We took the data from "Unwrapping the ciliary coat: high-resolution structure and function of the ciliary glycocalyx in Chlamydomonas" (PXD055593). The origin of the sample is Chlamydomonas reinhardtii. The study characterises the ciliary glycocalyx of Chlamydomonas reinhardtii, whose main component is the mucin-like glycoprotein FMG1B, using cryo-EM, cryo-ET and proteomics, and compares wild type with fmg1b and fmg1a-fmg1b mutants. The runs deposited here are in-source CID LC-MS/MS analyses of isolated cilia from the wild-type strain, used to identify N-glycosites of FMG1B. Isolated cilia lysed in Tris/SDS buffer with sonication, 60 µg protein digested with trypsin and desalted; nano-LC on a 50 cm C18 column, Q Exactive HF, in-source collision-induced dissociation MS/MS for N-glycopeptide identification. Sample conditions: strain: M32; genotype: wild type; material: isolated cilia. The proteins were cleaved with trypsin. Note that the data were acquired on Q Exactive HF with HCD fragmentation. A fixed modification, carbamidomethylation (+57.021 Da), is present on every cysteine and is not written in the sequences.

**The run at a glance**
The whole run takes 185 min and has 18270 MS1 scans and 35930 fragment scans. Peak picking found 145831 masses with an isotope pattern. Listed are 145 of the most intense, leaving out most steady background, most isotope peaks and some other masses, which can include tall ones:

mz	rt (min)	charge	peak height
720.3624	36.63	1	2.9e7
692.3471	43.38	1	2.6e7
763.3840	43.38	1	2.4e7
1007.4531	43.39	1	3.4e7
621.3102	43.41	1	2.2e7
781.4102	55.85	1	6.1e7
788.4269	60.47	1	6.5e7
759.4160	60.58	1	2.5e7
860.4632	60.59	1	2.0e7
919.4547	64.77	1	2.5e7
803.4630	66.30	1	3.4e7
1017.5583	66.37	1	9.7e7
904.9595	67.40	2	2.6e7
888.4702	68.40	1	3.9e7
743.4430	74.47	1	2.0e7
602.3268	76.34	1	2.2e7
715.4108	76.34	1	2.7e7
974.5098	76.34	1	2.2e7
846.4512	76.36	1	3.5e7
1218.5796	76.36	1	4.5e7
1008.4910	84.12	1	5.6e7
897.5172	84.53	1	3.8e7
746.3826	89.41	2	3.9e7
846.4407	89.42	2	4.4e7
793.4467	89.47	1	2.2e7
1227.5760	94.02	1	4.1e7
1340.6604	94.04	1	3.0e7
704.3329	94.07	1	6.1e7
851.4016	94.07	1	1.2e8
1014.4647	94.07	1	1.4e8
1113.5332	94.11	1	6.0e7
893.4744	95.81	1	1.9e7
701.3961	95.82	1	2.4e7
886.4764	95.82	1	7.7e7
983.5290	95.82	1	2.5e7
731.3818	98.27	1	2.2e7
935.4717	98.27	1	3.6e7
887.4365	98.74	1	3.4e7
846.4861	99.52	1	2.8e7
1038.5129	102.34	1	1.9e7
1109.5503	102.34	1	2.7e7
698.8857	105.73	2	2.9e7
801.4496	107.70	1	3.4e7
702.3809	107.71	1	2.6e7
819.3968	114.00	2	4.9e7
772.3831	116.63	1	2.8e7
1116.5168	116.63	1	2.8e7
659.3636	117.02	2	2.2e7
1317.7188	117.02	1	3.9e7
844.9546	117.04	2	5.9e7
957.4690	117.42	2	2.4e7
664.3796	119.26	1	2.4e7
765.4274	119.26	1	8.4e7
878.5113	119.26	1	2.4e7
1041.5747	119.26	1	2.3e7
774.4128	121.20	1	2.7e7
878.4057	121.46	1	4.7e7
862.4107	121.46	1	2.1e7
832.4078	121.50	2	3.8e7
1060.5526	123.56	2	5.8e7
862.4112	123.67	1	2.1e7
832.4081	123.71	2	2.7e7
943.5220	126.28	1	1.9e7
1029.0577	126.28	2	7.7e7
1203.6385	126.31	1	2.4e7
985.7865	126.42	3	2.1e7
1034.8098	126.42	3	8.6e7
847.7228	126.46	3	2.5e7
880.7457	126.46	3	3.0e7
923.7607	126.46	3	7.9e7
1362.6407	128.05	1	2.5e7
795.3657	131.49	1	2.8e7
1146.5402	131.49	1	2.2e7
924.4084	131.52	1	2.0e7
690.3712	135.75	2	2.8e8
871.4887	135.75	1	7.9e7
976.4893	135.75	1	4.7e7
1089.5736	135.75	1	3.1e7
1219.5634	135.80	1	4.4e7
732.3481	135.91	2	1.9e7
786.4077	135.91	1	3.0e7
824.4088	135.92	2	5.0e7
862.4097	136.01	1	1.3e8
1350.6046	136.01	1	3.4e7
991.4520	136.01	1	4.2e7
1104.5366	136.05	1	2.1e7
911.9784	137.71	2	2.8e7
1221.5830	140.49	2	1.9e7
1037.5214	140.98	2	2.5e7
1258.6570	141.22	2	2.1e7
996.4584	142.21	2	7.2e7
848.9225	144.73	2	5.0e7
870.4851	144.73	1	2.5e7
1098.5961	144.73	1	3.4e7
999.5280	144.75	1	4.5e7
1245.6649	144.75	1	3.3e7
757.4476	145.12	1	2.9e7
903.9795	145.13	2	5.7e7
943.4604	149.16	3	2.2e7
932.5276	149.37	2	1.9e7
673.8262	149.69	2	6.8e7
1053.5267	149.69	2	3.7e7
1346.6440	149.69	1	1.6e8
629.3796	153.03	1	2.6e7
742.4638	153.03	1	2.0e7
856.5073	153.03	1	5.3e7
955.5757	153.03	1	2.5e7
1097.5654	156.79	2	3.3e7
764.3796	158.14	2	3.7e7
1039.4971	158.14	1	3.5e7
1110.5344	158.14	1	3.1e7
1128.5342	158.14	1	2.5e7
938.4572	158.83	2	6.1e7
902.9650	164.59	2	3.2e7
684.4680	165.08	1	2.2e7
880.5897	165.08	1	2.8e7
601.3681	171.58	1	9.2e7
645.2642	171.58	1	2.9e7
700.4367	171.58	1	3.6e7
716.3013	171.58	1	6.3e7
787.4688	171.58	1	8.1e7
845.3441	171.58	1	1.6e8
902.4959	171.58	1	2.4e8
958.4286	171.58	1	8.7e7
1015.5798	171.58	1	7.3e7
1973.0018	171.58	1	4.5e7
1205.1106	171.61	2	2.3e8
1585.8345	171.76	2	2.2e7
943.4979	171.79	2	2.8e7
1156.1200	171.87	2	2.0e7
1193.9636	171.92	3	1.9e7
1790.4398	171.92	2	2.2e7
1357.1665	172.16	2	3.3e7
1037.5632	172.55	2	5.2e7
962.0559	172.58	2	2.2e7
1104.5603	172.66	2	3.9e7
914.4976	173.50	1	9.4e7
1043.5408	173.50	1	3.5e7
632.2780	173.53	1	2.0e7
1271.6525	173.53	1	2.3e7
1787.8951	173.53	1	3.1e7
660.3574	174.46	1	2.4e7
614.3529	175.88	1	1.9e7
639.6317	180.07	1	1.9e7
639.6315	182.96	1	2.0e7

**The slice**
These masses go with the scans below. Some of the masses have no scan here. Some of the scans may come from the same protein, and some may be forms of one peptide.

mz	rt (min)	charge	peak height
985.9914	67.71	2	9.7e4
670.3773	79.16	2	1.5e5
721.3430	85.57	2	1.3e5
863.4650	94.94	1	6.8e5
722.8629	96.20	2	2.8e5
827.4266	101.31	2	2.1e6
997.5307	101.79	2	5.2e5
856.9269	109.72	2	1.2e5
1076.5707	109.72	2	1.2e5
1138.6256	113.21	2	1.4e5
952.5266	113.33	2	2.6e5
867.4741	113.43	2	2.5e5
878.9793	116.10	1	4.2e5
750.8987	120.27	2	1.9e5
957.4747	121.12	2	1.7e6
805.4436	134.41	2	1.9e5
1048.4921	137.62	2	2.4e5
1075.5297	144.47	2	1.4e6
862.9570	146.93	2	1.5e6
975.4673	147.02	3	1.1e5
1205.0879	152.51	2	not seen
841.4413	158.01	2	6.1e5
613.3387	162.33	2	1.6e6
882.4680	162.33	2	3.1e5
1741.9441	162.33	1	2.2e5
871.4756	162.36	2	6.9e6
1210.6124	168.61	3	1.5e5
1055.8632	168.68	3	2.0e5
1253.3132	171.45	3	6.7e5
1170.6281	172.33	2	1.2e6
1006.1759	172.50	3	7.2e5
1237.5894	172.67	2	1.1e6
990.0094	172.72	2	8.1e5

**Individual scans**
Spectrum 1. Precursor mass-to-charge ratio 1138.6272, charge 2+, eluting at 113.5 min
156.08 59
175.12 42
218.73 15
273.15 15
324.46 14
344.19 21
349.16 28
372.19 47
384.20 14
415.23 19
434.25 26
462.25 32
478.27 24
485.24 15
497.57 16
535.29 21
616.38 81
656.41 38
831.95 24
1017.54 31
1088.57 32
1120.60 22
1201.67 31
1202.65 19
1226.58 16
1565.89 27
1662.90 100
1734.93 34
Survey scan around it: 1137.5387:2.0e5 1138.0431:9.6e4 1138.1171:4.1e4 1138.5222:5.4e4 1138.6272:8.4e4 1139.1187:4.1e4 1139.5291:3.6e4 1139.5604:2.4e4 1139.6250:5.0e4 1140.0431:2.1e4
Proposed peptide: ASGGVAVAPGGHLLASGAADGTVALR isolated at M+1 (0.90)
From: Cilia- and flagella-associated protein 43 (CFAP43, A8JAF2)
Identified fragments:
156.08 59 ?
175.12 42 y1
218.73 15 ?
273.15 15 ?
324.46 14 ?
344.19 21 a5
349.16 28 internal-PGGH
372.19 47 b5
384.20 14 ?
415.23 19 ?
434.25 26 ?
462.25 32 internal-PGGHL
478.27 24 ?
485.24 15 ?
497.57 16 ?
535.29 21 ?
616.38 81 y6
656.41 38 ?
831.95 24 y18(2+)
1017.54 31 y11
1088.57 32 y12
1120.60 22 ?
1201.67 31 y13
1202.65 19 ?
1226.58 16 ?
1565.89 27 ?
1662.90 100 y18
1734.93 34 ?

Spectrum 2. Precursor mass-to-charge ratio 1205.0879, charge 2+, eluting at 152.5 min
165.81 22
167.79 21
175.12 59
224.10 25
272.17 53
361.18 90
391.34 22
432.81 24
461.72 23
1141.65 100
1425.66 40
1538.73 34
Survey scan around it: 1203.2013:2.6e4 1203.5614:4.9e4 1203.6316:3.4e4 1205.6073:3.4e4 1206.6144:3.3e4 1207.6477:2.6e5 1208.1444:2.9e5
Proposed peptide: QQSSGPSVVLGVTCLAFSNDGER isolated at M+1 (0.60); or other (0.40)
From: Cilia- and flagella-associated protein 43 (CFAP43, A8JAF2), if the peptide is right
Identified fragments:
165.81 22 ?
167.79 21 ?
175.12 59 y1
224.10 25 ?
272.17 53 ?
361.18 90 y3
391.34 22 ?
432.81 24 ?
461.72 23 ?
1141.65 100 ?
1425.66 40 y13
1538.73 34 y14

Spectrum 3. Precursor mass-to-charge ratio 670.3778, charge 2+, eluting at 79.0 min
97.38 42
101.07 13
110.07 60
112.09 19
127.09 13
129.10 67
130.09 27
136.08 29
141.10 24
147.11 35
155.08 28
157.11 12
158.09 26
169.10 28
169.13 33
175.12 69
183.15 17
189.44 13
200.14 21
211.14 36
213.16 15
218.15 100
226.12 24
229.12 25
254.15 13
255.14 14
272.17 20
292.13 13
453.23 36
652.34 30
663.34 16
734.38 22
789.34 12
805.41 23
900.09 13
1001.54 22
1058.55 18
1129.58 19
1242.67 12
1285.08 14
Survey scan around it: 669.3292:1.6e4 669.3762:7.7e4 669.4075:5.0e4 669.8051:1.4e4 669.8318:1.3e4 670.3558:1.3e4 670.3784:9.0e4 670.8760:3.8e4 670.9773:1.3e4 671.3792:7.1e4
Proposed peptide: LPAGPVAAATGATSR (0.99)
From: Uncharacterized protein (CHLRE_11g480600v5, A0A2K3D8N7)
Identified fragments:
97.38 42 ?
101.07 13 ?
110.07 60 ?
112.09 19 immonium R-NH3
127.09 13 ?
129.10 67 ?
130.09 27 ?
136.08 29 ?
141.10 24 ?
147.11 35 ?
155.08 28 ?
157.11 12 y1-H2O
158.09 26 y1-NH3
169.10 28 ?
169.13 33 ?
175.12 69 y1
183.15 17 a2
189.44 13 ?
200.14 21 ?
211.14 36 b2
213.16 15 ?
218.15 100 ?
226.12 24 internal-PAG
229.12 25 ?
254.15 13 internal-GPV
255.14 14 ?
272.17 20 ?
292.13 13 ?
453.23 36 ?
652.34 30 ?
663.34 16 y7
734.38 22 y8
789.34 12 ?
805.41 23 y9
900.09 13 ?
1001.54 22 y11
1058.55 18 y12
1129.58 19 y13
1242.67 12 ?
1285.08 14 ?

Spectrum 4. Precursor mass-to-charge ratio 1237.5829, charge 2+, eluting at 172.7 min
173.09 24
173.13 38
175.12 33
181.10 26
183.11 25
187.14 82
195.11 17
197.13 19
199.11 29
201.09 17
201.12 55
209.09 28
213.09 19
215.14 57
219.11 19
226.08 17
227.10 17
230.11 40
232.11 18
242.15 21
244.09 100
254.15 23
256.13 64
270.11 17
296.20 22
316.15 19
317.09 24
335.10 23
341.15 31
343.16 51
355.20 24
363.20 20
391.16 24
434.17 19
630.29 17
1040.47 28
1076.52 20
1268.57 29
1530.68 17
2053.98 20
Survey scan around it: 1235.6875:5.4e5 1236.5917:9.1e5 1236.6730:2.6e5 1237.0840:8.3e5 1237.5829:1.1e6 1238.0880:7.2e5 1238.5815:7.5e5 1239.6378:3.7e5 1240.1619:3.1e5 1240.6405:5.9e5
Proposed peptide: EPPPPALELFDLDESFASETNR (0.90)
From: Intraflagellar transport protein component IFT52 (Q944U2)
Identified fragments:
173.09 24 ?
173.13 38 ?
175.12 33 y1
181.10 26 ?
183.11 25 ?
187.14 82 ?
195.11 17 ?
197.13 19 ?
199.11 29 a2
201.09 17 ?
201.12 55 ?
209.09 28 b2-H2O
213.09 19 ?
215.14 57 ?
219.11 19 ?
226.08 17 ?
227.10 17 b2
230.11 40 ?
232.11 18 ?
242.15 21 ?
244.09 100 ?
254.15 23 ?
256.13 64 ?
270.11 17 ?
296.20 22 ?
316.15 19 ?
317.09 24 ?
335.10 23 ?
341.15 31 ?
343.16 51 ?
355.20 24 ?
363.20 20 ?
391.16 24 ?
434.17 19 ?
630.29 17 ?
1040.47 28 y9
1076.52 20 ?
1268.57 29 y11
1530.68 17 y13
2053.98 20 y18

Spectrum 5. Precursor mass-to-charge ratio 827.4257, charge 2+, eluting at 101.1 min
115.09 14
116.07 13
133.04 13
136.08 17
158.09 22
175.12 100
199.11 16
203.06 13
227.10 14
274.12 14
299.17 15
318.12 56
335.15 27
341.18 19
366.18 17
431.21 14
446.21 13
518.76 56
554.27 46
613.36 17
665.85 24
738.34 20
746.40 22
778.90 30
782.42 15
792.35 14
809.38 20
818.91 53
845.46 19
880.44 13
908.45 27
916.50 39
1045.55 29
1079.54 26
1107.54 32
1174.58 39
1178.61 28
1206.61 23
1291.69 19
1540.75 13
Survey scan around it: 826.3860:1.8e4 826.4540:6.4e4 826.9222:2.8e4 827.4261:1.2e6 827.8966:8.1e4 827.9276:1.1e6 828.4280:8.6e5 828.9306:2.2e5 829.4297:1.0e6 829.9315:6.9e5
Proposed peptide: PPEREEAVQAVICR (0.99)
From: Uncharacterized protein (CHLRE_02g142126v5, A8JDK1)
Identified fragments:
115.09 14 ?
116.07 13 ?
133.04 13 immonium C(cam)
136.08 17 ?
158.09 22 y1-NH3
175.12 100 y1
199.11 16 internal-PE-CO
203.06 13 ?
227.10 14 internal-PE
274.12 14 internal-IC
299.17 15 internal-AVQ
318.12 56 y2-NH3
335.15 27 y2
341.18 19 ?
366.18 17 ?
431.21 14 y3-NH3
446.21 13 b8-NH3(2+)
518.76 56 b9(2+)
554.27 46 b10(2+)
613.36 17 ?
665.85 24 y11(2+)
738.34 20 b6
746.40 22 y6
778.90 30 y13(2+)
782.42 15 ?
792.35 14 b7-NH3
809.38 20 b7
818.91 53 p-NH3(2+)
845.46 19 y7
880.44 13 ?
908.45 27 b8
916.50 39 y8
1045.55 29 y9
1079.54 26 a10
1107.54 32 b10
1174.58 39 y10
1178.61 28 a11
1206.61 23 b11
1291.69 19 ?
1540.75 13 ?

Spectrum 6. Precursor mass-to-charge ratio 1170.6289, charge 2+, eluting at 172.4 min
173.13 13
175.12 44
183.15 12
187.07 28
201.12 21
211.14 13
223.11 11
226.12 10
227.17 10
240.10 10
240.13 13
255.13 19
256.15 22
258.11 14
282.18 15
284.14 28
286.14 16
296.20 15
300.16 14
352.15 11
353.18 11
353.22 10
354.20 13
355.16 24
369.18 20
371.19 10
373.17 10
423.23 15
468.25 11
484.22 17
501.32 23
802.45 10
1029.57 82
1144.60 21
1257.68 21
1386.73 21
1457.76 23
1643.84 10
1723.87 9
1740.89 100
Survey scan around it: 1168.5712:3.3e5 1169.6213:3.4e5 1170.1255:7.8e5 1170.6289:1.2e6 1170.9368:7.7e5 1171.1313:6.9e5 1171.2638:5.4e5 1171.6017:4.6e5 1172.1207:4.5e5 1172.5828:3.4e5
Proposed peptide: GEVSLLPWAELDGGLTAEAAAIR isolated at M+1 (0.99)
From: methylenetetrahydrofolate reductase (NADH) (CHLRE_10g433600v5, A0A2K3DA10)
Identified fragments:
173.13 13 internal-SL-CO
175.12 44 y1
183.15 12 internal-LP-CO
187.07 28 b2
201.12 21 internal-SL
211.14 13 internal-LP
223.11 11 ?
226.12 10 ?
227.17 10 internal-LL
240.10 10 ?
240.13 13 ?
255.13 19 ?
256.15 22 internal-PW-CO
258.11 14 ?
282.18 15 ?
284.14 28 internal-PW
286.14 16 b3
296.20 15 ?
300.16 14 ?
352.15 11 ?
353.18 11 ?
353.22 10 ?
354.20 13 ?
355.16 24 b4-H2O
369.18 20 ?
371.19 10 ?
373.17 10 b4
423.23 15 ?
468.25 11 b5-H2O
484.22 17 internal-PWAE
501.32 23 y5
802.45 10 y8
1029.57 82 y11
1144.60 21 y12
1257.68 21 y13
1386.73 21 y14
1457.76 23 y15
1643.84 10 y16
1723.87 9 y17-NH3
1740.89 100 y17

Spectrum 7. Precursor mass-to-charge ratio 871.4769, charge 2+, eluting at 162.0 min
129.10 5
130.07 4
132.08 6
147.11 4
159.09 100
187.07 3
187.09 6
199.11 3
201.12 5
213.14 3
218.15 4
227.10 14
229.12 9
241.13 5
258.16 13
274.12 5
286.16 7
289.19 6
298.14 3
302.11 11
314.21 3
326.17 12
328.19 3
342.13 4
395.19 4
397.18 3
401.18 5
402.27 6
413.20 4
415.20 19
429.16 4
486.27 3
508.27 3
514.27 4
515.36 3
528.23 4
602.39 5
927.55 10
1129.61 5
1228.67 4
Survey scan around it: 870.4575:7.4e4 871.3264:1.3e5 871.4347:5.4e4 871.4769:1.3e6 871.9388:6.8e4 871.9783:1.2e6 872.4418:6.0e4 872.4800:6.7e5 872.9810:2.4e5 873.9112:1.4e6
Proposed peptide: LDWVVSDPEVSLLAAK (0.99)
From: Uncharacterized protein (CHLRE_02g142126v5, A8JDK1)
Identified fragments:
129.10 5 y1-H2O
130.07 4 ?
132.08 6 ?
147.11 4 y1
159.09 100 immonium W
187.07 3 ?
187.09 6 ?
199.11 3 internal-PE-CO
201.12 5 a2
213.14 3 ?
218.15 4 y2
227.10 14 internal-PE
229.12 9 b2
241.13 5 ?
258.16 13 internal-WV-CO
274.12 5 internal-DW-CO
286.16 7 internal-WV
289.19 6 y3
298.14 3 ?
302.11 11 internal-DW
314.21 3 internal-SLL
326.17 12 internal-PEV
328.19 3 ?
342.13 4 internal-DPE
395.19 4 ?
397.18 3 b3-H2O
401.18 5 internal-DWV
402.27 6 y4
413.20 4 internal-PEVS
415.20 19 b3
429.16 4 internal-SDPE
486.27 3 a4
508.27 3 ?
514.27 4 b4
515.36 3 y5
528.23 4 ?
602.39 5 y6
927.55 10 y9
1129.61 5 y11
1228.67 4 y12

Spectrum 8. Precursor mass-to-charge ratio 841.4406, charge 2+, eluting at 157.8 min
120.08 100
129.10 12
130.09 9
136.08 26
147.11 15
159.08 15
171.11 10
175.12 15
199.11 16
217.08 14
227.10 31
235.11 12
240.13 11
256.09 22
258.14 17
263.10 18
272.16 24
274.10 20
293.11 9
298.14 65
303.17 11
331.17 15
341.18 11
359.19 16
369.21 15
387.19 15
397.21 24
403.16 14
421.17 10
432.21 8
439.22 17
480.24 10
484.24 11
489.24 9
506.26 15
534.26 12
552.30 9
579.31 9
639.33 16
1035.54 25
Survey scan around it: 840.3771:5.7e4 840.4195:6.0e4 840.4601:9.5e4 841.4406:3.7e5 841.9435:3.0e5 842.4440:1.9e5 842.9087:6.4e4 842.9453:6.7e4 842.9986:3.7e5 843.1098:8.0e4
Proposed peptide: FDTGLIPEAVSLYEK (0.99)
From: Intraflagellar transport protein component IFT52 (Q944U2)
Identified fragments:
120.08 100 immonium F
129.10 12 y1-H2O
130.09 9 y1-NH3
136.08 26 immonium Y
147.11 15 y1
159.08 15 internal-TG
171.11 10 internal-GL
175.12 15 ?
199.11 16 internal-PE-CO
217.08 14 internal-DT
227.10 31 internal-PE
235.11 12 a2
240.13 11 ?
256.09 22 internal-DTG-H2O
258.14 17 y2-H2O
263.10 18 b2
272.16 24 internal-TGL
274.10 20 internal-DTG
293.11 9 internal-YE
298.14 65 internal-PEA
303.17 11 ?
331.17 15 ?
341.18 11 ?
359.19 16 ?
369.21 15 ?
387.19 15 internal-DTGL
397.21 24 internal-PEAV
403.16 14 b4-H2O
421.17 10 b4
432.21 8 ?
439.22 17 y3
480.24 10 ?
484.24 11 internal-PEAVS
489.24 9 ?
506.26 15 a5
534.26 12 b5
552.30 9 y4
579.31 9 ?
639.33 16 y5
1035.54 25 y9

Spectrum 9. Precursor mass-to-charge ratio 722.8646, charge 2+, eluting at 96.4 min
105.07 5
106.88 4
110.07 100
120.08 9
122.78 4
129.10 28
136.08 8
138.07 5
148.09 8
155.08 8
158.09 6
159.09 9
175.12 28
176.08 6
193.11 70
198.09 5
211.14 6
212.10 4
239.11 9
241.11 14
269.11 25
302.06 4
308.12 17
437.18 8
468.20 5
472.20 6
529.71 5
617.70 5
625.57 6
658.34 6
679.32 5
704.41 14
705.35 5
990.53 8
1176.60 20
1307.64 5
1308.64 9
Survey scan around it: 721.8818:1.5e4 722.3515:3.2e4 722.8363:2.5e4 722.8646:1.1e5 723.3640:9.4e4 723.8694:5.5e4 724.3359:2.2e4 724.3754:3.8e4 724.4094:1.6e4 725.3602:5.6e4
Proposed peptide: HMWTANPGYIVR (0.90)
From: Uncharacterized protein (CHLRE_12g498200v5, A8JGK2)
Identified fragments:
105.07 5 ?
106.88 4 ?
110.07 100 immonium H
120.08 9 ?
122.78 4 ?
129.10 28 ?
136.08 8 immonium Y
138.07 5 ?
148.09 8 ?
155.08 8 internal-PG
158.09 6 y1-NH3
159.09 9 immonium W
175.12 28 y1
176.08 6 ?
193.11 70 ?
198.09 5 ?
211.14 6 ?
212.10 4 internal-NP
239.11 9 ?
241.11 14 a2
269.11 25 b2
302.06 4 ?
308.12 17 ?
437.18 8 b3-H2O
468.20 5 ?
472.20 6 ?
529.71 5 ?
617.70 5 ?
625.57 6 ?
658.34 6 ?
679.32 5 ?
704.41 14 y6
705.35 5 ?
990.53 8 y9
1176.60 20 y10
1307.64 5 y11
1308.64 9 ?

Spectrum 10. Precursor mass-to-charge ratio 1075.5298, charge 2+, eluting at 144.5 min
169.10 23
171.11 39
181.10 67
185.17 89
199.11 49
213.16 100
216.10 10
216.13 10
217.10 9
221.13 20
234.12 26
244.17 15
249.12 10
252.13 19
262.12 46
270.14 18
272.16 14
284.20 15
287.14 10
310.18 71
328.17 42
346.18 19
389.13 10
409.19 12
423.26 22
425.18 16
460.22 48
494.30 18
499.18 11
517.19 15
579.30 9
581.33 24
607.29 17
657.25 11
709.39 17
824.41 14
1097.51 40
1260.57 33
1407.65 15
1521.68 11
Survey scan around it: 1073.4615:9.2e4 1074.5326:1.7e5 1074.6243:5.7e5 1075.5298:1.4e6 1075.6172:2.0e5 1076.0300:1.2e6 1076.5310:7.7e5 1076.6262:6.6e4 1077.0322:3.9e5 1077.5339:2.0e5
Proposed peptide: VLAPTFNFYGTDDQSAIYK (0.99)
From: Pherophorin domain-containing protein (CHLRE_17g710300v5, A0A2K3CPL3)
Identified fragments:
169.10 23 internal-AP
171.11 39 internal-PT-CO
181.10 67 internal-PT-H2O
185.17 89 a2
199.11 49 internal-PT
213.16 100 b2
216.10 10 internal-QS
216.13 10 ?
217.10 9 ?
221.13 20 internal-TF-CO
234.12 26 internal-FN-CO
244.17 15 ?
249.12 10 internal-TF
252.13 19 internal-APT-H2O
262.12 46 internal-FN
270.14 18 internal-APT
272.16 14 internal-SAI
284.20 15 b3
287.14 10 internal-QSA
310.18 71 y2
328.17 42 internal-PTF-H2O
346.18 19 internal-PTF
389.13 10 internal-GTDD
409.19 12 internal-FNF
423.26 22 y3
425.18 16 internal-NFY
460.22 48 internal-PTFN
494.30 18 y4
499.18 11 ?
517.19 15 ?
579.30 9 ?
581.33 24 y5
607.29 17 internal-PTFNF
657.25 11 ?
709.39 17 y6
824.41 14 y7
1097.51 40 y10
1260.57 33 y11
1407.65 15 y12
1521.68 11 y13

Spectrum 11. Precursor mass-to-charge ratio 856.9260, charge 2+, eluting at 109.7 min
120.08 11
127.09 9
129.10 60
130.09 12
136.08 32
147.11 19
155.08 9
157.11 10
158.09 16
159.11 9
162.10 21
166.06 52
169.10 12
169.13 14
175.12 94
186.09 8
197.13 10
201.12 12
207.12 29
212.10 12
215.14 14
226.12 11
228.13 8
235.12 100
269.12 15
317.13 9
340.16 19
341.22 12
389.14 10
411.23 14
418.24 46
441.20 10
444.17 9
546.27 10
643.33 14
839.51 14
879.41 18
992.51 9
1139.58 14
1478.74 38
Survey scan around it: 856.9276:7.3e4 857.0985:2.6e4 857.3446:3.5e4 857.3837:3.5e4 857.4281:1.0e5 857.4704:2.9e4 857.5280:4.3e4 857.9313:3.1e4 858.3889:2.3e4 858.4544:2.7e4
Proposed peptide: PHPGGGAFLTTGSDGSVR (0.90)
From: Cilia- and flagella-associated protein 43 (CFAP43, A8JAF2)
Identified fragments:
120.08 11 immonium F
127.09 9 internal-PG-CO
129.10 60 ?
130.09 12 ?
136.08 32 ?
147.11 19 ?
155.08 9 internal-PG
157.11 10 y1-H2O
158.09 16 y1-NH3
159.11 9 ?
162.10 21 ?
166.06 52 ?
169.10 12 ?
169.13 14 ?
175.12 94 y1
186.09 8 internal-GGA
197.13 10 internal-LT-H2O
201.12 12 ?
207.12 29 a2
212.10 12 internal-PGG
215.14 14 internal-LT
226.12 11 ?
228.13 8 ?
235.12 100 b2
269.12 15 internal-PGGG
317.13 9 ?
340.16 19 internal-PGGGA
341.22 12 ?
389.14 10 ?
411.23 14 ?
418.24 46 y4
441.20 10 ?
444.17 9 ?
546.27 10 ?
643.33 14 ?
839.51 14 ?
879.41 18 y9
992.51 9 y10
1139.58 14 y11
1478.74 38 y16

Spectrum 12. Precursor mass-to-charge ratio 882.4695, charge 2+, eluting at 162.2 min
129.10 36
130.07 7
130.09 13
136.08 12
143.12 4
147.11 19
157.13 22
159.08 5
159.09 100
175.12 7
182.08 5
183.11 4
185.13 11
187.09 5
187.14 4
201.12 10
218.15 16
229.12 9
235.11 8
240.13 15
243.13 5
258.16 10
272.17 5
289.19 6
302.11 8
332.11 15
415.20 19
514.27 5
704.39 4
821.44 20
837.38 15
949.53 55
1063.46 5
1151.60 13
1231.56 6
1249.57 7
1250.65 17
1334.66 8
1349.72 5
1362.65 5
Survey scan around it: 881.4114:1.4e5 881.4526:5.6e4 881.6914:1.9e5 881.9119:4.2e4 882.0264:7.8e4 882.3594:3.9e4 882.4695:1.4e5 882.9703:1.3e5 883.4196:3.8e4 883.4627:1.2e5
Compared with scan 7, the neutral mass is about 21.99 Da heavier. The peaks in common include that scan's b2, b3, b4, y1, y2 and y3. Shifted by that mass: scan 7's y9 to 949.53, y11 to 1151.60, y12 to 1250.65.
Proposed peptide: LDWVVSDPEVSLLAAK and a sodium ion in place of a proton (+21.982 Da), position not fixed by the fragments (0.90)
From: Uncharacterized protein (CHLRE_02g142126v5, A8JDK1)
Identified fragments:
129.10 36 y1-H2O
130.07 7 ?
130.09 13 y1-NH3
136.08 12 ?
143.12 4 ?
147.11 19 y1
157.13 22 internal-LA-CO
159.08 5 ?
159.09 100 immonium W
175.12 7 ?
182.08 5 ?
183.11 4 ?
185.13 11 internal-LA
187.09 5 ?
187.14 4 ?
201.12 10 a2
218.15 16 y2
229.12 9 b2
235.11 8 ?
240.13 15 ?
243.13 5 ?
258.16 10 ?
272.17 5 ?
289.19 6 y3
302.11 8 internal-DW
332.11 15 ?
415.20 19 b3
514.27 5 b4
704.39 4 ?
821.44 20 ?
837.38 15 ?
949.53 55 y9
1063.46 5 b9
1151.60 13 y11
1231.56 6 b11-H2O
1249.57 7 b11
1250.65 17 y12
1334.66 8 a12
1349.72 5 y13
1362.65 5 b12

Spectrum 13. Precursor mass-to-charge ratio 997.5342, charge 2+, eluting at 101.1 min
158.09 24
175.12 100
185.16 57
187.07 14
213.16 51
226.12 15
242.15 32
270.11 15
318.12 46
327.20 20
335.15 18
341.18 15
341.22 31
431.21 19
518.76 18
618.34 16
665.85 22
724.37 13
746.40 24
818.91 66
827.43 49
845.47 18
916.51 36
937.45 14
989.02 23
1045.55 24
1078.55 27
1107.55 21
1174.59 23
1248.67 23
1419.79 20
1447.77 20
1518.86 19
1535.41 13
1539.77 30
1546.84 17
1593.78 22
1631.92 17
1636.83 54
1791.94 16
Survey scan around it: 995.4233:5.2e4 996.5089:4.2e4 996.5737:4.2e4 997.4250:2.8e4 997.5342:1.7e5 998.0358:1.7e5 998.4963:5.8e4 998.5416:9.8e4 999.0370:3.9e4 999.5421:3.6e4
Compared with scan 5, the neutral mass is about 340.22 Da heavier. The peaks in common include that scan's y1, y2, y6, y7, y8, y9, y10 and y11(2+). Shifted by that mass, divided by the ion's charge: scan 5's b6 to 1078.55 (b9 here), b8 to 1248.67 (b11 here), b10 to 1447.77 (b13 here), b10(2+) to 724.37 (b13(2+) here), b11 to 1546.84 (b14 here).
Proposed peptide: VLQPPEREEAVQAVICR (0.99)
From: Uncharacterized protein (CHLRE_02g142126v5, A8JDK1)
Identified fragments:
158.09 24 y1-NH3
175.12 100 y1
185.16 57 a2
187.07 14 ?
213.16 51 b2
226.12 15 internal-QP
242.15 32 internal-LQ
270.11 15 ?
318.12 46 y2-NH3
327.20 20 ?
335.15 18 y2
341.18 15 ?
341.22 31 b3
431.21 19 y3-NH3
518.76 18 ?
618.34 16 y5
665.85 22 y11(2+)
724.37 13 b13(2+)
746.40 24 y6
818.91 66 y14-NH3(2+)
827.43 49 y14(2+)
845.47 18 y7
916.51 36 y8
937.45 14 ?
989.02 23 p-NH3(2+)
1045.55 24 y9
1078.55 27 b9
1107.55 21 ?
1174.59 23 y10
1248.67 23 b11
1419.79 20 ?
1447.77 20 b13
1518.86 19 ?
1535.41 13 ?
1539.77 30 y13-NH3
1546.84 17 b14
1593.78 22 ?
1631.92 17 ?
1636.83 54 y14-NH3
1791.94 16 ?

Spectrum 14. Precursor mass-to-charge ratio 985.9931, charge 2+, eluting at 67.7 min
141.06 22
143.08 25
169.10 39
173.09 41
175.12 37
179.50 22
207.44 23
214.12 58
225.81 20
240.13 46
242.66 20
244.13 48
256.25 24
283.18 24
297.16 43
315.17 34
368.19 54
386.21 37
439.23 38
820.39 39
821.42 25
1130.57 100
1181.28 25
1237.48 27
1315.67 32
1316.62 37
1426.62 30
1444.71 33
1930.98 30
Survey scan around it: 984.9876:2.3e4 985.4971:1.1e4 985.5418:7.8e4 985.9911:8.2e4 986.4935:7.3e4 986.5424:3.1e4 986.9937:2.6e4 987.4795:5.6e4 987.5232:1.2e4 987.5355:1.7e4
Proposed peptide: TAAAAAAQGGAPAAAPSASATMR (0.90)
From: AAA+ ATPase domain-containing protein (CHLRE_02g107350v5, A0A2K3E2Q0)
Identified fragments:
141.06 22 ?
143.08 25 internal-AA
169.10 39 internal-AP
173.09 41 b2
175.12 37 y1
179.50 22 ?
207.44 23 ?
214.12 58 internal-AAA
225.81 20 ?
240.13 46 internal-APA
242.66 20 ?
244.13 48 b3
256.25 24 ?
283.18 24 ?
297.16 43 b4-H2O
315.17 34 b4
368.19 54 b5-H2O
386.21 37 b5
439.23 38 b6-H2O
820.39 39 y8
821.42 25 ?
1130.57 100 y12
1181.28 25 ?
1237.48 27 ?
1315.67 32 y15
1316.62 37 ?
1426.62 30 ?
1444.71 33 ?
1930.98 30 ?

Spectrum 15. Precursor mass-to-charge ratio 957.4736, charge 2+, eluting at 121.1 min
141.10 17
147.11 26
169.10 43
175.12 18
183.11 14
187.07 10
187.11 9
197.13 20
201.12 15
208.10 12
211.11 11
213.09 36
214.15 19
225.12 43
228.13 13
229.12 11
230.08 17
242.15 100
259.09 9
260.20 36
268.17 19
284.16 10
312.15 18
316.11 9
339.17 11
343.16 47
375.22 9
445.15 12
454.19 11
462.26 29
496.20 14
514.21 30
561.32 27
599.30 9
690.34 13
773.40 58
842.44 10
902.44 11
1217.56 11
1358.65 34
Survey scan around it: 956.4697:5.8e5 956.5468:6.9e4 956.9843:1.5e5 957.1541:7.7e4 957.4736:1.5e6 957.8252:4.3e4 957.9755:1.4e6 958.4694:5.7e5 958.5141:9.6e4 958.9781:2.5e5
Proposed peptide: IQLNDIDAEEPDVSDLK (0.99)
From: Intraflagellar transport protein component IFT52 (Q944U2)
Identified fragments:
141.10 17 ?
147.11 26 y1
169.10 43 internal-VS-H2O
175.12 18 ?
183.11 14 ?
187.07 10 internal-DA
187.11 9 internal-VS
197.13 20 ?
201.12 15 internal-DI-CO
208.10 12 ?
211.11 11 ?
213.09 36 internal-PD
214.15 19 a2
225.12 43 b2-NH3
228.13 13 internal-LN
229.12 11 internal-DI
230.08 17 internal-ND
242.15 100 b2
259.09 9 internal-EE
260.20 36 y2
268.17 19 ?
284.16 10 ?
312.15 18 internal-PDV
316.11 9 internal-DAE
339.17 11 ?
343.16 47 internal-LND
375.22 9 y3
445.15 12 internal-DAEE
454.19 11 ?
462.26 29 y4
496.20 14 ?
514.21 30 internal-PDVSD
561.32 27 y5
599.30 9 ?
690.34 13 ?
773.40 58 y7
842.44 10 ?
902.44 11 y8
1217.56 11 y11
1358.65 34 ?

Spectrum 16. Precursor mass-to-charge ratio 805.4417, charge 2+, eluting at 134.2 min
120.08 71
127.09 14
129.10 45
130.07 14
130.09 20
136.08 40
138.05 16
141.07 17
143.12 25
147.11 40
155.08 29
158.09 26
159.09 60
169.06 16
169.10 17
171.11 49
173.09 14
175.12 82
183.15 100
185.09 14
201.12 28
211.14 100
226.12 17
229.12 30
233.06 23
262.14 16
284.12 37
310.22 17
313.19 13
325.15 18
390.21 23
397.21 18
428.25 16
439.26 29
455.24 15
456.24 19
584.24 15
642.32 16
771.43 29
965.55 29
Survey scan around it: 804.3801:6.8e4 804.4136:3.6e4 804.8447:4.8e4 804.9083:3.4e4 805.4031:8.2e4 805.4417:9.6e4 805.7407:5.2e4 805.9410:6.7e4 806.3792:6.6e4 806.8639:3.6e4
Proposed peptide: PLVEVATEPADLLDK (0.75); or other (0.25)
From: Uncharacterized protein (CHLRE_02g142126v5, A8JDK1), if the peptide is right
Identified fragments:
120.08 71 ?
127.09 14 ?
129.10 45 y1-H2O
130.07 14 ?
130.09 20 y1-NH3
136.08 40 ?
138.05 16 ?
141.07 17 ?
143.12 25 ?
147.11 40 y1
155.08 29 ?
158.09 26 ?
159.09 60 ?
169.06 16 ?
169.10 17 ?
171.11 49 ?
173.09 14 ?
175.12 82 ?
183.15 100 a2
185.09 14 ?
201.12 28 ?
211.14 100 b2
226.12 17 ?
229.12 30 ?
233.06 23 ?
262.14 16 y2
284.12 37 internal-PAD
310.22 17 b3
313.19 13 ?
325.15 18 ?
390.21 23 ?
397.21 18 internal-PADL
428.25 16 ?
439.26 29 b4
455.24 15 ?
456.24 19 ?
584.24 15 ?
642.32 16 y12-NH3(2+)
771.43 29 y7
965.55 29 ?

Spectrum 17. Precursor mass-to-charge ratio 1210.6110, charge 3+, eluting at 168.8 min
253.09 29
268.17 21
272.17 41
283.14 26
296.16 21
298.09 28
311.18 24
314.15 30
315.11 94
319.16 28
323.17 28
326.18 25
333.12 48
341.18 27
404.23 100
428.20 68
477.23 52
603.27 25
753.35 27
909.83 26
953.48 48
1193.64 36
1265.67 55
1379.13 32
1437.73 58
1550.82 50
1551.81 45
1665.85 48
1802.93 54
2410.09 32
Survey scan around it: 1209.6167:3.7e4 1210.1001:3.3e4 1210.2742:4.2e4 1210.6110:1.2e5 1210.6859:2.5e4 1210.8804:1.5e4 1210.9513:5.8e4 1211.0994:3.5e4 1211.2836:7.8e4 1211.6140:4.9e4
Proposed peptide: NMSLITLAAQQGGDGAGAGLHDITAGGVVTVSFDATGR isolated at M+1 (0.55); or other (0.45)
From: Cilia- and flagella-associated protein 43 (CFAP43, A8JAF2), if the peptide is right
Identified fragments:
253.09 29 internal-HD
268.17 21 ?
272.17 41 ?
283.14 26 ?
296.16 21 ?
298.09 28 ?
311.18 24 ?
314.15 30 ?
315.11 94 b3-H2O
319.16 28 ?
323.17 28 ?
326.18 25 ?
333.12 48 b3
341.18 27 ?
404.23 100 y4
428.20 68 b4-H2O
477.23 52 y9(2+)
603.27 25 ?
753.35 27 y7
909.83 26 ?
953.48 48 y9
1193.64 36 ?
1265.67 55 y13
1379.13 32 ?
1437.73 58 y15
1550.82 50 y16
1551.81 45 ?
1665.85 48 y17
1802.93 54 y18
2410.09 32 ?

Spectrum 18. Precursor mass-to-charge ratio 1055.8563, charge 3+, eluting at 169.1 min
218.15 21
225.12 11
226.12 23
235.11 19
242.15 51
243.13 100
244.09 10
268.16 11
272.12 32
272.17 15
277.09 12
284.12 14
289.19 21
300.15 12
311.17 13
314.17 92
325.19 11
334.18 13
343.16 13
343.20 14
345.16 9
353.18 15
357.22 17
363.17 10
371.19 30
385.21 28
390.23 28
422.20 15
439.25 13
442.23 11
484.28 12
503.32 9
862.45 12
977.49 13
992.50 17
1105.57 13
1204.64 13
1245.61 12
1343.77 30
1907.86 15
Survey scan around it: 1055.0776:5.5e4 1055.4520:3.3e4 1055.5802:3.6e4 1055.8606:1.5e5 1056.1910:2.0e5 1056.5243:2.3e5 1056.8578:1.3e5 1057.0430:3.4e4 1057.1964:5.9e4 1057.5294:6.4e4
Proposed peptide: LEAAVAELQSFVSENEEDVKDTEELTAAK (0.90)
From: Tubulin-specific chaperone A (CHLRE_16g670800v5, A8ISI4)
Identified fragments:
218.15 21 y2
225.12 11 b2-H2O
226.12 23 ?
235.11 19 internal-SF
242.15 51 internal-LQ
243.13 100 b2
244.09 10 internal-EN
268.16 11 ?
272.12 32 internal-EAA
272.17 15 ?
277.09 12 ?
284.12 14 ?
289.19 21 y3
300.15 12 internal-VAE
311.17 13 ?
314.17 92 b3
325.19 11 ?
334.18 13 internal-SFV
343.16 13 ?
343.20 14 internal-DVK
345.16 9 internal-QSF-H2O
353.18 15 internal-ELQ-H2O
357.22 17 a4
363.17 10 internal-QSF
371.19 30 internal-ELQ
385.21 28 b4
390.23 28 y4
422.20 15 ?
439.25 13 ?
442.23 11 internal-AELQ
484.28 12 b5
503.32 9 y5
862.45 12 y8
977.49 13 y9
992.50 17 ?
1105.57 13 y10
1204.64 13 y11
1245.61 12 ?
1343.77 30 ?
1907.86 15 y17

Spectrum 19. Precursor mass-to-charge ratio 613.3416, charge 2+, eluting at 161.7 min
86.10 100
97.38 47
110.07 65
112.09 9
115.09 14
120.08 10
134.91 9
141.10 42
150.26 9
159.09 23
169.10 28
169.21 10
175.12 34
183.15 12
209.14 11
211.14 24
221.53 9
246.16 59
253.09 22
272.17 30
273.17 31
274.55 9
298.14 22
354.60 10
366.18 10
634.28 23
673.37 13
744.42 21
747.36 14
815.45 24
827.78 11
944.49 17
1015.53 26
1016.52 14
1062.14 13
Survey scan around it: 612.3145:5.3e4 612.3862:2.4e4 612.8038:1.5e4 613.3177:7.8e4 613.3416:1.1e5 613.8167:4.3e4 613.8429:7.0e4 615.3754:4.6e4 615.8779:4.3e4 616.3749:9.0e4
Proposed peptide: LPAEAAAWAGLR (0.99)
From: Cilia- and flagella-associated protein 43 (CFAP43, A8JAF2)
Identified fragments:
86.10 100 immonium L/I
97.38 47 ?
110.07 65 ?
112.09 9 immonium R-NH3
115.09 14 ?
120.08 10 ?
134.91 9 ?
141.10 42 ?
150.26 9 ?
159.09 23 immonium W
169.10 28 ?
169.21 10 ?
175.12 34 y1
183.15 12 a2
209.14 11 ?
211.14 24 b2
221.53 9 ?
246.16 59 ?
253.09 22 ?
272.17 30 ?
273.17 31 ?
274.55 9 ?
298.14 22 internal-PAE
354.60 10 ?
366.18 10 ?
634.28 23 ?
673.37 13 y6
744.42 21 y7
747.36 14 ?
815.45 24 y8
827.78 11 ?
944.49 17 y9
1015.53 26 y10
1016.52 14 ?
1062.14 13 ?

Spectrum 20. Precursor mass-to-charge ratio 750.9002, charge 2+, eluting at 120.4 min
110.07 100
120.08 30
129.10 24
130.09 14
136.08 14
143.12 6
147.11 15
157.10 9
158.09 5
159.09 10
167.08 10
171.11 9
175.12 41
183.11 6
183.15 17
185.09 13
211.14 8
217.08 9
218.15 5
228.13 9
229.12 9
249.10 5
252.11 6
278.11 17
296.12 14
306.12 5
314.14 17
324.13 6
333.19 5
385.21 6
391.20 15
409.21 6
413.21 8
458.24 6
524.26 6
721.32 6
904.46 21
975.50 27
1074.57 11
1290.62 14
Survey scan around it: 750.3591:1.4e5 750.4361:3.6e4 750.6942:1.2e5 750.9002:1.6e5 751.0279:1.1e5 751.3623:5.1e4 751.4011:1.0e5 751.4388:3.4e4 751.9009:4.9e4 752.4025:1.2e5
Proposed peptide: LPSEVAGAGSWLGTR (0.90)
From: Right handed beta helix domain-containing protein (CHLRE_17g731500v5, A0A2K3CR08)
Identified fragments:
110.07 100 ?
120.08 30 ?
129.10 24 ?
130.09 14 ?
136.08 14 ?
143.12 6 ?
147.11 15 ?
157.10 9 ?
158.09 5 y1-NH3
159.09 10 immonium W
167.08 10 ?
171.11 9 ?
175.12 41 y1
183.11 6 ?
183.15 17 a2
185.09 13 ?
211.14 8 b2
217.08 9 ?
218.15 5 ?
228.13 9 internal-VAG
229.12 9 ?
249.10 5 ?
252.11 6 ?
278.11 17 ?
296.12 14 internal-PSE-H2O
306.12 5 ?
314.14 17 internal-PSE
324.13 6 ?
333.19 5 y3
385.21 6 ?
391.20 15 ?
409.21 6 ?
413.21 8 internal-PSEV
458.24 6 internal-WLGT
524.26 6 ?
721.32 6 ?
904.46 21 y9
975.50 27 y10
1074.57 11 y11
1290.62 14 ?

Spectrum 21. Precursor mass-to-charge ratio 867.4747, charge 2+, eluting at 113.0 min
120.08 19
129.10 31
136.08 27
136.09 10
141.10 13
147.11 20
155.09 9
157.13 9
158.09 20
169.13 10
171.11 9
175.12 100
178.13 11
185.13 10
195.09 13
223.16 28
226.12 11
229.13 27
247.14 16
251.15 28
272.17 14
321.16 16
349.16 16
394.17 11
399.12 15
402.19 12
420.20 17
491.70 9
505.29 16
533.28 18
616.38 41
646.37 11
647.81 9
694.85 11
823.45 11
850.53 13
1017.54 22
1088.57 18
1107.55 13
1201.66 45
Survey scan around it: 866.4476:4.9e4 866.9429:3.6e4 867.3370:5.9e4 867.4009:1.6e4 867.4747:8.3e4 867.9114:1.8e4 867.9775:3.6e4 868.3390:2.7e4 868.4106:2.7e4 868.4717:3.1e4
Proposed peptide: APGGHLLASGAADGTVALR (0.90)
From: Cilia- and flagella-associated protein 43 (CFAP43, A8JAF2)
Identified fragments:
120.08 19 ?
129.10 31 ?
136.08 27 ?
136.09 10 ?
141.10 13 a2
147.11 20 ?
155.09 9 ?
157.13 9 internal-LA-CO
158.09 20 y1-NH3
169.13 10 ?
171.11 9 internal-VA
175.12 100 y1
178.13 11 ?
185.13 10 internal-LA
195.09 13 internal-GH
223.16 28 internal-HL-CO
226.12 11 b3
229.13 27 ?
247.14 16 ?
251.15 28 internal-HL
272.17 14 ?
321.16 16 ?
349.16 16 internal-PGGH
394.17 11 ?
399.12 15 ?
402.19 12 b5-H2O
420.20 17 b5
491.70 9 ?
505.29 16 a6
533.28 18 b6
616.38 41 y6
646.37 11 b7
647.81 9 ?
694.85 11 ?
823.45 11 ?
850.53 13 ?
1017.54 22 y11
1088.57 18 y12
1107.55 13 ?
1201.66 45 y13

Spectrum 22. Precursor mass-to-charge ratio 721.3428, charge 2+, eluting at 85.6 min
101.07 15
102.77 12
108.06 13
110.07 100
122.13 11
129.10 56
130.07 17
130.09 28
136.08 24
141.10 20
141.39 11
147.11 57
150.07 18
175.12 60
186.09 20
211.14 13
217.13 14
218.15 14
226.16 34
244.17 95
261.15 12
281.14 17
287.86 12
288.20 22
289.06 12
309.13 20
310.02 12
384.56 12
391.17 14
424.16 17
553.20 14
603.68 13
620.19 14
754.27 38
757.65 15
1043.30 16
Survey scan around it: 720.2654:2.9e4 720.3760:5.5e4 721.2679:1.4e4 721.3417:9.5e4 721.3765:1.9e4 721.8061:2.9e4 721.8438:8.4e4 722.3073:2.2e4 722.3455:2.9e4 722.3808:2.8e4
Proposed peptide: GGGHDESNPFSLPK (0.90)
From: Cilia- and flagella-associated protein 43 (CFAP43, A8JAF2)
Identified fragments:
101.07 15 ?
102.77 12 ?
108.06 13 ?
110.07 100 immonium H
122.13 11 ?
129.10 56 y1-H2O
130.07 17 ?
130.09 28 y1-NH3
136.08 24 ?
141.10 20 ?
141.39 11 ?
147.11 57 y1
150.07 18 ?
175.12 60 ?
186.09 20 ?
211.14 13 internal-LP
217.13 14 ?
218.15 14 ?
226.16 34 y2-H2O
244.17 95 y2
261.15 12 ?
281.14 17 a4
287.86 12 ?
288.20 22 ?
289.06 12 ?
309.13 20 b4
310.02 12 ?
384.56 12 ?
391.17 14 ?
424.16 17 b5
553.20 14 b6
603.68 13 ?
620.19 14 ?
754.27 38 b8
757.65 15 ?
1043.30 16 ?

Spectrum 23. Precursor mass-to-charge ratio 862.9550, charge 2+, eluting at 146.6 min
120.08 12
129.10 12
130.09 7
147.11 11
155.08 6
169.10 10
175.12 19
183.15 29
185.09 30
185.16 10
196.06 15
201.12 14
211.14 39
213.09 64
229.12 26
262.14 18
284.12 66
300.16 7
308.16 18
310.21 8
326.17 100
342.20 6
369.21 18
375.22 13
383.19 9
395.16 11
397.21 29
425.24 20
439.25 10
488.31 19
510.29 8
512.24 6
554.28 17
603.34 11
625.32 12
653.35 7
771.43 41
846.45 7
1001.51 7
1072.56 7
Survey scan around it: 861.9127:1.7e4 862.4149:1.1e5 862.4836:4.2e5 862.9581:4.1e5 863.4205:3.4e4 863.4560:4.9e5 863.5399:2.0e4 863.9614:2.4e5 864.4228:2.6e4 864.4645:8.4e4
Proposed peptide: DPLVEVATEPADLLDK (0.99)
From: Uncharacterized protein (CHLRE_02g142126v5, A8JDK1)
Identified fragments:
120.08 12 ?
129.10 12 y1-H2O
130.09 7 y1-NH3
147.11 11 y1
155.08 6 ?
169.10 10 internal-PA
175.12 19 ?
183.15 29 internal-PL-CO
185.09 30 a2
185.16 10 ?
196.06 15 ?
201.12 14 internal-VE-CO
211.14 39 internal-PL
213.09 64 b2
229.12 26 internal-VE
262.14 18 y2
284.12 66 internal-PAD
300.16 7 internal-EVA
308.16 18 b3-H2O
310.21 8 internal-PLV
326.17 100 b3
342.20 6 internal-LVE
369.21 18 ?
375.22 13 y3
383.19 9 ?
395.16 11 ?
397.21 29 internal-PADL
425.24 20 b4
439.25 10 internal-PLVE
488.31 19 y4
510.29 8 internal-PADLL
512.24 6 ?
554.28 17 b5
603.34 11 y5
625.32 12 internal-PADLLD
653.35 7 b6
771.43 41 y7
846.45 7 ?
1001.51 7 y9
1072.56 7 y10

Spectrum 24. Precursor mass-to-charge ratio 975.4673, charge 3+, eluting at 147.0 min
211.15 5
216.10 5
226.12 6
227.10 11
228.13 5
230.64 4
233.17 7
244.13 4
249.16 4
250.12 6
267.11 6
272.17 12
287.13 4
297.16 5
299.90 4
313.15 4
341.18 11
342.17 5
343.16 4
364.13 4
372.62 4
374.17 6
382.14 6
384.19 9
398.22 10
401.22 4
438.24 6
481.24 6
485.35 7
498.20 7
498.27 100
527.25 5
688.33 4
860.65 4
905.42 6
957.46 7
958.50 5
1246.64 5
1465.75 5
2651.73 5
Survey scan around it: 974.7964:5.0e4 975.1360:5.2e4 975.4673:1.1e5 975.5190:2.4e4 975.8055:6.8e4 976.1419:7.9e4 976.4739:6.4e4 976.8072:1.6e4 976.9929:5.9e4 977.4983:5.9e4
Proposed peptide: FLHEDKPEFINYIAFSCTVDPPER (0.60); or other (0.40)
From: Uncharacterized protein (CHLRE_02g142126v5, A8JDK1), if the peptide is right
Identified fragments:
211.15 5 ?
216.10 5 ?
226.12 6 ?
227.10 11 internal-PE
228.13 5 internal-IN
230.64 4 ?
233.17 7 a2
244.13 4 internal-DK
249.16 4 ?
250.12 6 ?
267.11 6 internal-HE
272.17 12 ?
287.13 4 y2-NH3
297.16 5 ?
299.90 4 ?
313.15 4 ?
341.18 11 internal-DKP
342.17 5 ?
343.16 4 ?
364.13 4 internal-HED-H2O
372.62 4 ?
374.17 6 internal-PEF
382.14 6 internal-HED
384.19 9 y3-NH3
398.22 10 b3
401.22 4 y3
438.24 6 ?
481.24 6 y4-NH3
485.35 7 ?
498.20 7 ?
498.27 100 y4
527.25 5 b4
688.33 4 ?
860.65 4 ?
905.42 6 ?
957.46 7 ?
958.50 5 ?
1246.64 5 ?
1465.75 5 ?
2651.73 5 ?

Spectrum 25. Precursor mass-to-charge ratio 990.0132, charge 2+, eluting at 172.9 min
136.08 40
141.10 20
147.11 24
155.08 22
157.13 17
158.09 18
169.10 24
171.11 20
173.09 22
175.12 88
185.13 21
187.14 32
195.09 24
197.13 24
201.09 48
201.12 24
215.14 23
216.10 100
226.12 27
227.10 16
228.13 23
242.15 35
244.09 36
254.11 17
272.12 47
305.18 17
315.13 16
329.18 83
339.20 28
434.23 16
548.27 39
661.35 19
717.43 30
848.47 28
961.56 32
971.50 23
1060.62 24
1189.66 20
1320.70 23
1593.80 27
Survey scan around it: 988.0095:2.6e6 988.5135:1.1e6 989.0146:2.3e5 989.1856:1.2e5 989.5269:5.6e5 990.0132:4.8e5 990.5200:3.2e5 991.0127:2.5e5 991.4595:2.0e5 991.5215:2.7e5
Proposed peptide: EAALGSEMEVLMGSITALR isolated at M+1 (0.99)
From: Cilia- and flagella-associated protein 43 (CFAP43, A8JAF2)
Identified fragments:
136.08 40 ?
141.10 20 ?
147.11 24 ?
155.08 22 ?
157.13 17 ?
158.09 18 y1-NH3
169.10 24 ?
171.11 20 ?
173.09 22 a2
175.12 88 y1
185.13 21 ?
187.14 32 ?
195.09 24 ?
197.13 24 ?
201.09 48 b2
201.12 24 ?
215.14 23 ?
216.10 100 ?
226.12 27 ?
227.10 16 ?
228.13 23 ?
242.15 35 internal-ALG
244.09 36 ?
254.11 17 b3-H2O
272.12 47 b3
305.18 17 ?
315.13 16 ?
329.18 83 internal-ALGS
339.20 28 ?
434.23 16 ?
548.27 39 ?
661.35 19 ?
717.43 30 y7
848.47 28 y8
961.56 32 ?
971.50 23 ?
1060.62 24 y10
1189.66 20 y11
1320.70 23 y12
1593.80 27 y15

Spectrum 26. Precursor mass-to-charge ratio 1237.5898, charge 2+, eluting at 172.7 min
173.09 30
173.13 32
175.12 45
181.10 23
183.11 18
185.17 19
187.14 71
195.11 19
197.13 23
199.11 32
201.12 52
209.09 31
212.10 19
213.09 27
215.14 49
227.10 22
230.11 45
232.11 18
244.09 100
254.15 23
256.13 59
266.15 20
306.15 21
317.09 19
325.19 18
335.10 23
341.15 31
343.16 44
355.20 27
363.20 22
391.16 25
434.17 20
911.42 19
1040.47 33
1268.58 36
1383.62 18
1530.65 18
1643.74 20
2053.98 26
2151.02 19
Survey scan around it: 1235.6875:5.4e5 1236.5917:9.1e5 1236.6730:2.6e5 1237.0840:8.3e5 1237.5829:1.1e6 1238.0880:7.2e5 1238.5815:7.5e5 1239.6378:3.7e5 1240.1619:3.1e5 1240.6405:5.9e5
Same precursor as scan 4 and at about the same time. Recurring here: scan 4's b2, y1, y9, y11, y13 and y18.
Proposed peptide: EPPPPALELFDLDESFASETNR (0.90)
From: Intraflagellar transport protein component IFT52 (Q944U2)
Identified fragments:
173.09 30 ?
173.13 32 ?
175.12 45 y1
181.10 23 ?
183.11 18 ?
185.17 19 ?
187.14 71 ?
195.11 19 ?
197.13 23 ?
199.11 32 a2
201.12 52 ?
209.09 31 b2-H2O
212.10 19 ?
213.09 27 ?
215.14 49 ?
227.10 22 b2
230.11 45 ?
232.11 18 ?
244.09 100 ?
254.15 23 ?
256.13 59 ?
266.15 20 internal-PPA
306.15 21 b3-H2O
317.09 19 ?
325.19 18 ?
335.10 23 ?
341.15 31 ?
343.16 44 ?
355.20 27 ?
363.20 22 internal-PPPA
391.16 25 ?
434.17 20 ?
911.42 19 y8
1040.47 33 y9
1268.58 36 y11
1383.62 18 y12
1530.65 18 y13
1643.74 20 y14
2053.98 26 y18
2151.02 19 y19

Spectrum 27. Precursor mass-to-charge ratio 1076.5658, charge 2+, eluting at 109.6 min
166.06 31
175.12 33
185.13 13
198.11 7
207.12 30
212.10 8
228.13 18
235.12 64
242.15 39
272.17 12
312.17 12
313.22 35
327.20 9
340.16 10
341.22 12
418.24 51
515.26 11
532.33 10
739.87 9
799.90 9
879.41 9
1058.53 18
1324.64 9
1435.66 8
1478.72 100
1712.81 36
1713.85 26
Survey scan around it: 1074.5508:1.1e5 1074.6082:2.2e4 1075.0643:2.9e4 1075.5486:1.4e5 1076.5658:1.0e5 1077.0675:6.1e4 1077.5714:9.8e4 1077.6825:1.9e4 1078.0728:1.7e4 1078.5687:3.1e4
Relative to scan 11, the neutral mass is about 439.28 Da heavier. The two peak together, so the shorter may have broken off the longer in the ion source. Recurring here: scan 11's y1, y4, y9 and y16.
Proposed peptide: LAGVVPHPGGGAFLTTGSDGSVR (0.90)
From: Cilia- and flagella-associated protein 43 (CFAP43, A8JAF2)
Identified fragments:
166.06 31 ?
175.12 33 y1
185.13 13 b2
198.11 7 ?
207.12 30 internal-PH-CO
212.10 8 internal-PGG
228.13 18 internal-AGV
235.12 64 internal-PH
242.15 39 b3
272.17 12 ?
312.17 12 ?
313.22 35 a4
327.20 9 internal-AGVV
340.16 10 internal-PGGGA
341.22 12 b4
418.24 51 y4
515.26 11 y5-H2O
532.33 10 ?
739.87 9 y16(2+)
799.90 9 ?
879.41 9 y9
1058.53 18 ?
1324.64 9 y14
1435.66 8 ?
1478.72 100 y16
1712.81 36 ?
1713.85 26 ?

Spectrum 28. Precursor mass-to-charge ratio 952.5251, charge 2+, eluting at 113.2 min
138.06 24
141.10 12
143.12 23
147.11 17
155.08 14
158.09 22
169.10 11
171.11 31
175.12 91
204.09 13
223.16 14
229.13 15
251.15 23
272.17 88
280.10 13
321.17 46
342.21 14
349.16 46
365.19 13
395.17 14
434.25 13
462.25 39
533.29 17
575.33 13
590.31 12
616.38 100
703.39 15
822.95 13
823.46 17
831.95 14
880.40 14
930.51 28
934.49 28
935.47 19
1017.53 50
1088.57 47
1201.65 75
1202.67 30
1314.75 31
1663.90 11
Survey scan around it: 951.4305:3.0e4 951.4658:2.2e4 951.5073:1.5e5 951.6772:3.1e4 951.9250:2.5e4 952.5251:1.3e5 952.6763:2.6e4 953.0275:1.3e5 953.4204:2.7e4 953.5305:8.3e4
Against scan 21, this peptide measures about 170.10 Da heavier. Shared peaks include scan 21's y1, y6, y11, y12 and y13. Shifted by that mass: that scan's b5 to 590.31 (b7 here), b6 to 703.39 (b8 here).
Proposed peptide: AVAPGGHLLASGAADGTVALR (0.90)
From: Cilia- and flagella-associated protein 43 (CFAP43, A8JAF2)
Identified fragments:
138.06 24 ?
141.10 12 internal-AP-CO
143.12 23 a2
147.11 17 ?
155.08 14 internal-PG
158.09 22 y1-NH3
169.10 11 internal-AP
171.11 31 b2
175.12 91 y1
204.09 13 ?
223.16 14 internal-HL-CO
229.13 15 ?
251.15 23 internal-HL
272.17 88 ?
280.10 13 ?
321.17 46 ?
342.21 14 y3-NH3
349.16 46 internal-PGGH
365.19 13 internal-GGHL
395.17 14 ?
434.25 13 ?
462.25 39 internal-PGGHL
533.29 17 ?
575.33 13 internal-PGGHLL
590.31 12 b7
616.38 100 y6
703.39 15 b8
822.95 13 y18-H2O(2+)
823.46 17 y18-H2O(2+)+i
831.95 14 y18(2+)
880.40 14 ?
930.51 28 y10
934.49 28 ?
935.47 19 ?
1017.53 50 y11
1088.57 47 y12
1201.65 75 y13
1202.67 30 ?
1314.75 31 y14
1663.90 11 ?

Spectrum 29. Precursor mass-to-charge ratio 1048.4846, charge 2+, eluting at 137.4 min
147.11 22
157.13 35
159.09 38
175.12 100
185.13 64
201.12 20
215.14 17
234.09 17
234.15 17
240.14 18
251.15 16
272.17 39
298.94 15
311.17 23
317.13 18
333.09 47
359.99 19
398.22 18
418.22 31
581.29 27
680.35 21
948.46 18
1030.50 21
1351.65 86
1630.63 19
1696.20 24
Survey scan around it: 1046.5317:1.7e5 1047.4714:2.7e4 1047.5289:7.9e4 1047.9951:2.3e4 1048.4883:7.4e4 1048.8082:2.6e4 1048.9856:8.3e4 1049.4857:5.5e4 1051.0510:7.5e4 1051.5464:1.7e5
Proposed peptide: LAVCGDEPDCSVIVYGWR (0.90)
From: Cilia- and flagella-associated protein 43 (CFAP43, A8JAF2)
Identified fragments:
147.11 22 ?
157.13 35 a2
159.09 38 immonium W
175.12 100 y1
185.13 64 b2
201.12 20 ?
215.14 17 ?
234.09 17 ?
234.15 17 ?
240.14 18 ?
251.15 16 ?
272.17 39 ?
298.94 15 ?
311.17 23 ?
317.13 18 internal-VCG
333.09 47 internal-CGD
359.99 19 ?
398.22 18 ?
418.22 31 y3
581.29 27 y4
680.35 21 y5
948.46 18 ?
1030.50 21 ?
1351.65 86 y11
1630.63 19 ?
1696.20 24 ?

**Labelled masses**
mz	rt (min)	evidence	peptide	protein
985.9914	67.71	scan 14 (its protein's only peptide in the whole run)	TAAAAAAQGGAPAAAPSASATMR	AAA+ ATPase domain-containing protein (A0A2K3E2Q0) (rests on one peptide)
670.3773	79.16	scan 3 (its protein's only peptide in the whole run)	LPAGPVAAATGATSR	Uncharacterized protein (A0A2K3D8N7) (rests on one peptide)
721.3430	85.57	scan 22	GGGHDESNPFSLPK	CFAP43
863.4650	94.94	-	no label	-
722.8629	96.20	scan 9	HMWTANPGYIVR	Uncharacterized protein (A8JGK2)
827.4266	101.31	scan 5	PPEREEAVQAVICR	Uncharacterized protein (A8JDK1)
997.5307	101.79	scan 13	VLQPPEREEAVQAVICR	Uncharacterized protein (A8JDK1)
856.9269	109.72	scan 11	PHPGGGAFLTTGSDGSVR	CFAP43
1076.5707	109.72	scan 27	LAGVVPHPGGGAFLTTGSDGSVR	CFAP43
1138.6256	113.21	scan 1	ASGGVAVAPGGHLLASGAADGTVALR isolated at M+1	CFAP43
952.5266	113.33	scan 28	AVAPGGHLLASGAADGTVALR	CFAP43
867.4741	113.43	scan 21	APGGHLLASGAADGTVALR	CFAP43
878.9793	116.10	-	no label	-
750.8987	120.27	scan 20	LPSEVAGAGSWLGTR	Right handed beta helix domain-containing protein (A0A2K3CR08)
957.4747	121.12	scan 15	IQLNDIDAEEPDVSDLK	Intraflagellar transport protein component IFT52 (Q944U2)
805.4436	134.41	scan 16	PLVEVATEPADLLDK (uncertain)	Uncharacterized protein (A8JDK1), if the peptide is right
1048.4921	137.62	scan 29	LAVCGDEPDCSVIVYGWR	CFAP43
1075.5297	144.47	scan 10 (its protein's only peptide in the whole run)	VLAPTFNFYGTDDQSAIYK	Pherophorin domain-containing protein (A0A2K3CPL3) (rests on one peptide)
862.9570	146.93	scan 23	DPLVEVATEPADLLDK	Uncharacterized protein (A8JDK1)
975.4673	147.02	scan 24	FLHEDKPEFINYIAFSCTVDPPER (uncertain)	Uncharacterized protein (A8JDK1), if the peptide is right
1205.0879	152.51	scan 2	QQSSGPSVVLGVTCLAFSNDGER isolated at M+1 (uncertain)	CFAP43, if the peptide is right
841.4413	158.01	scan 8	FDTGLIPEAVSLYEK	Intraflagellar transport protein component IFT52 (Q944U2)
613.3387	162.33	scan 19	LPAEAAAWAGLR	CFAP43
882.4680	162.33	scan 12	LDWVVSDPEVSLLAAK + a sodium ion in place of a proton (+21.982 Da) (site open)	Uncharacterized protein (A8JDK1)
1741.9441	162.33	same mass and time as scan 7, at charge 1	LDWVVSDPEVSLLAAK	Uncharacterized protein (A8JDK1)
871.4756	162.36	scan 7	LDWVVSDPEVSLLAAK	Uncharacterized protein (A8JDK1)
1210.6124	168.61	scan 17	NMSLITLAAQQGGDGAGAGLHDITAGGVVTVSFDATGR isolated at M+1 (uncertain)	CFAP43, if the peptide is right
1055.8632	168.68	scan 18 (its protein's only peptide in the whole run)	LEAAVAELQSFVSENEEDVKDTEELTAAK	Tubulin-specific chaperone A (A8ISI4) (rests on one peptide)
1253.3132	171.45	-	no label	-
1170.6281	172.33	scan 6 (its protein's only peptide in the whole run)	GEVSLLPWAELDGGLTAEAAAIR isolated at M+1	methylenetetrahydrofolate reductase (NADH) (A0A2K3DA10) (rests on one peptide)
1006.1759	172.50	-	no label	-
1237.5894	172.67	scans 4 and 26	EPPPPALELFDLDESFASETNR	Intraflagellar transport protein component IFT52 (Q944U2)
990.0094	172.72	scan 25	EAALGSEMEVLMGSITALR isolated at M+1	CFAP43

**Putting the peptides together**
- Scans 1, 11, 19, 21, 22, 25, 27, 28 and 29: 9 peptides of Cilia- and flagella-associated protein 43 (CFAP43, A8JAF2). These scans cover residues 139-156, 418-440, 674-685, 701-726, 1061-1074 and 1432-1450 of its 1719 residues. Scans 2 and 17 may belong here too.
- Scans 4, 8, 15 and 26: 3 peptides of Intraflagellar transport protein component IFT52 (Q944U2). These scans cover residues 254-270, 307-321 and 354-375 of its 454 residues.
- Scans 5, 7, 12, 13 and 23: 4 peptides of Uncharacterized protein (CHLRE_02g142126v5, A8JDK1). These scans cover residues 102-117, 126-142 and 187-202 of its 230 residues. Scans 16 and 24 may belong here too.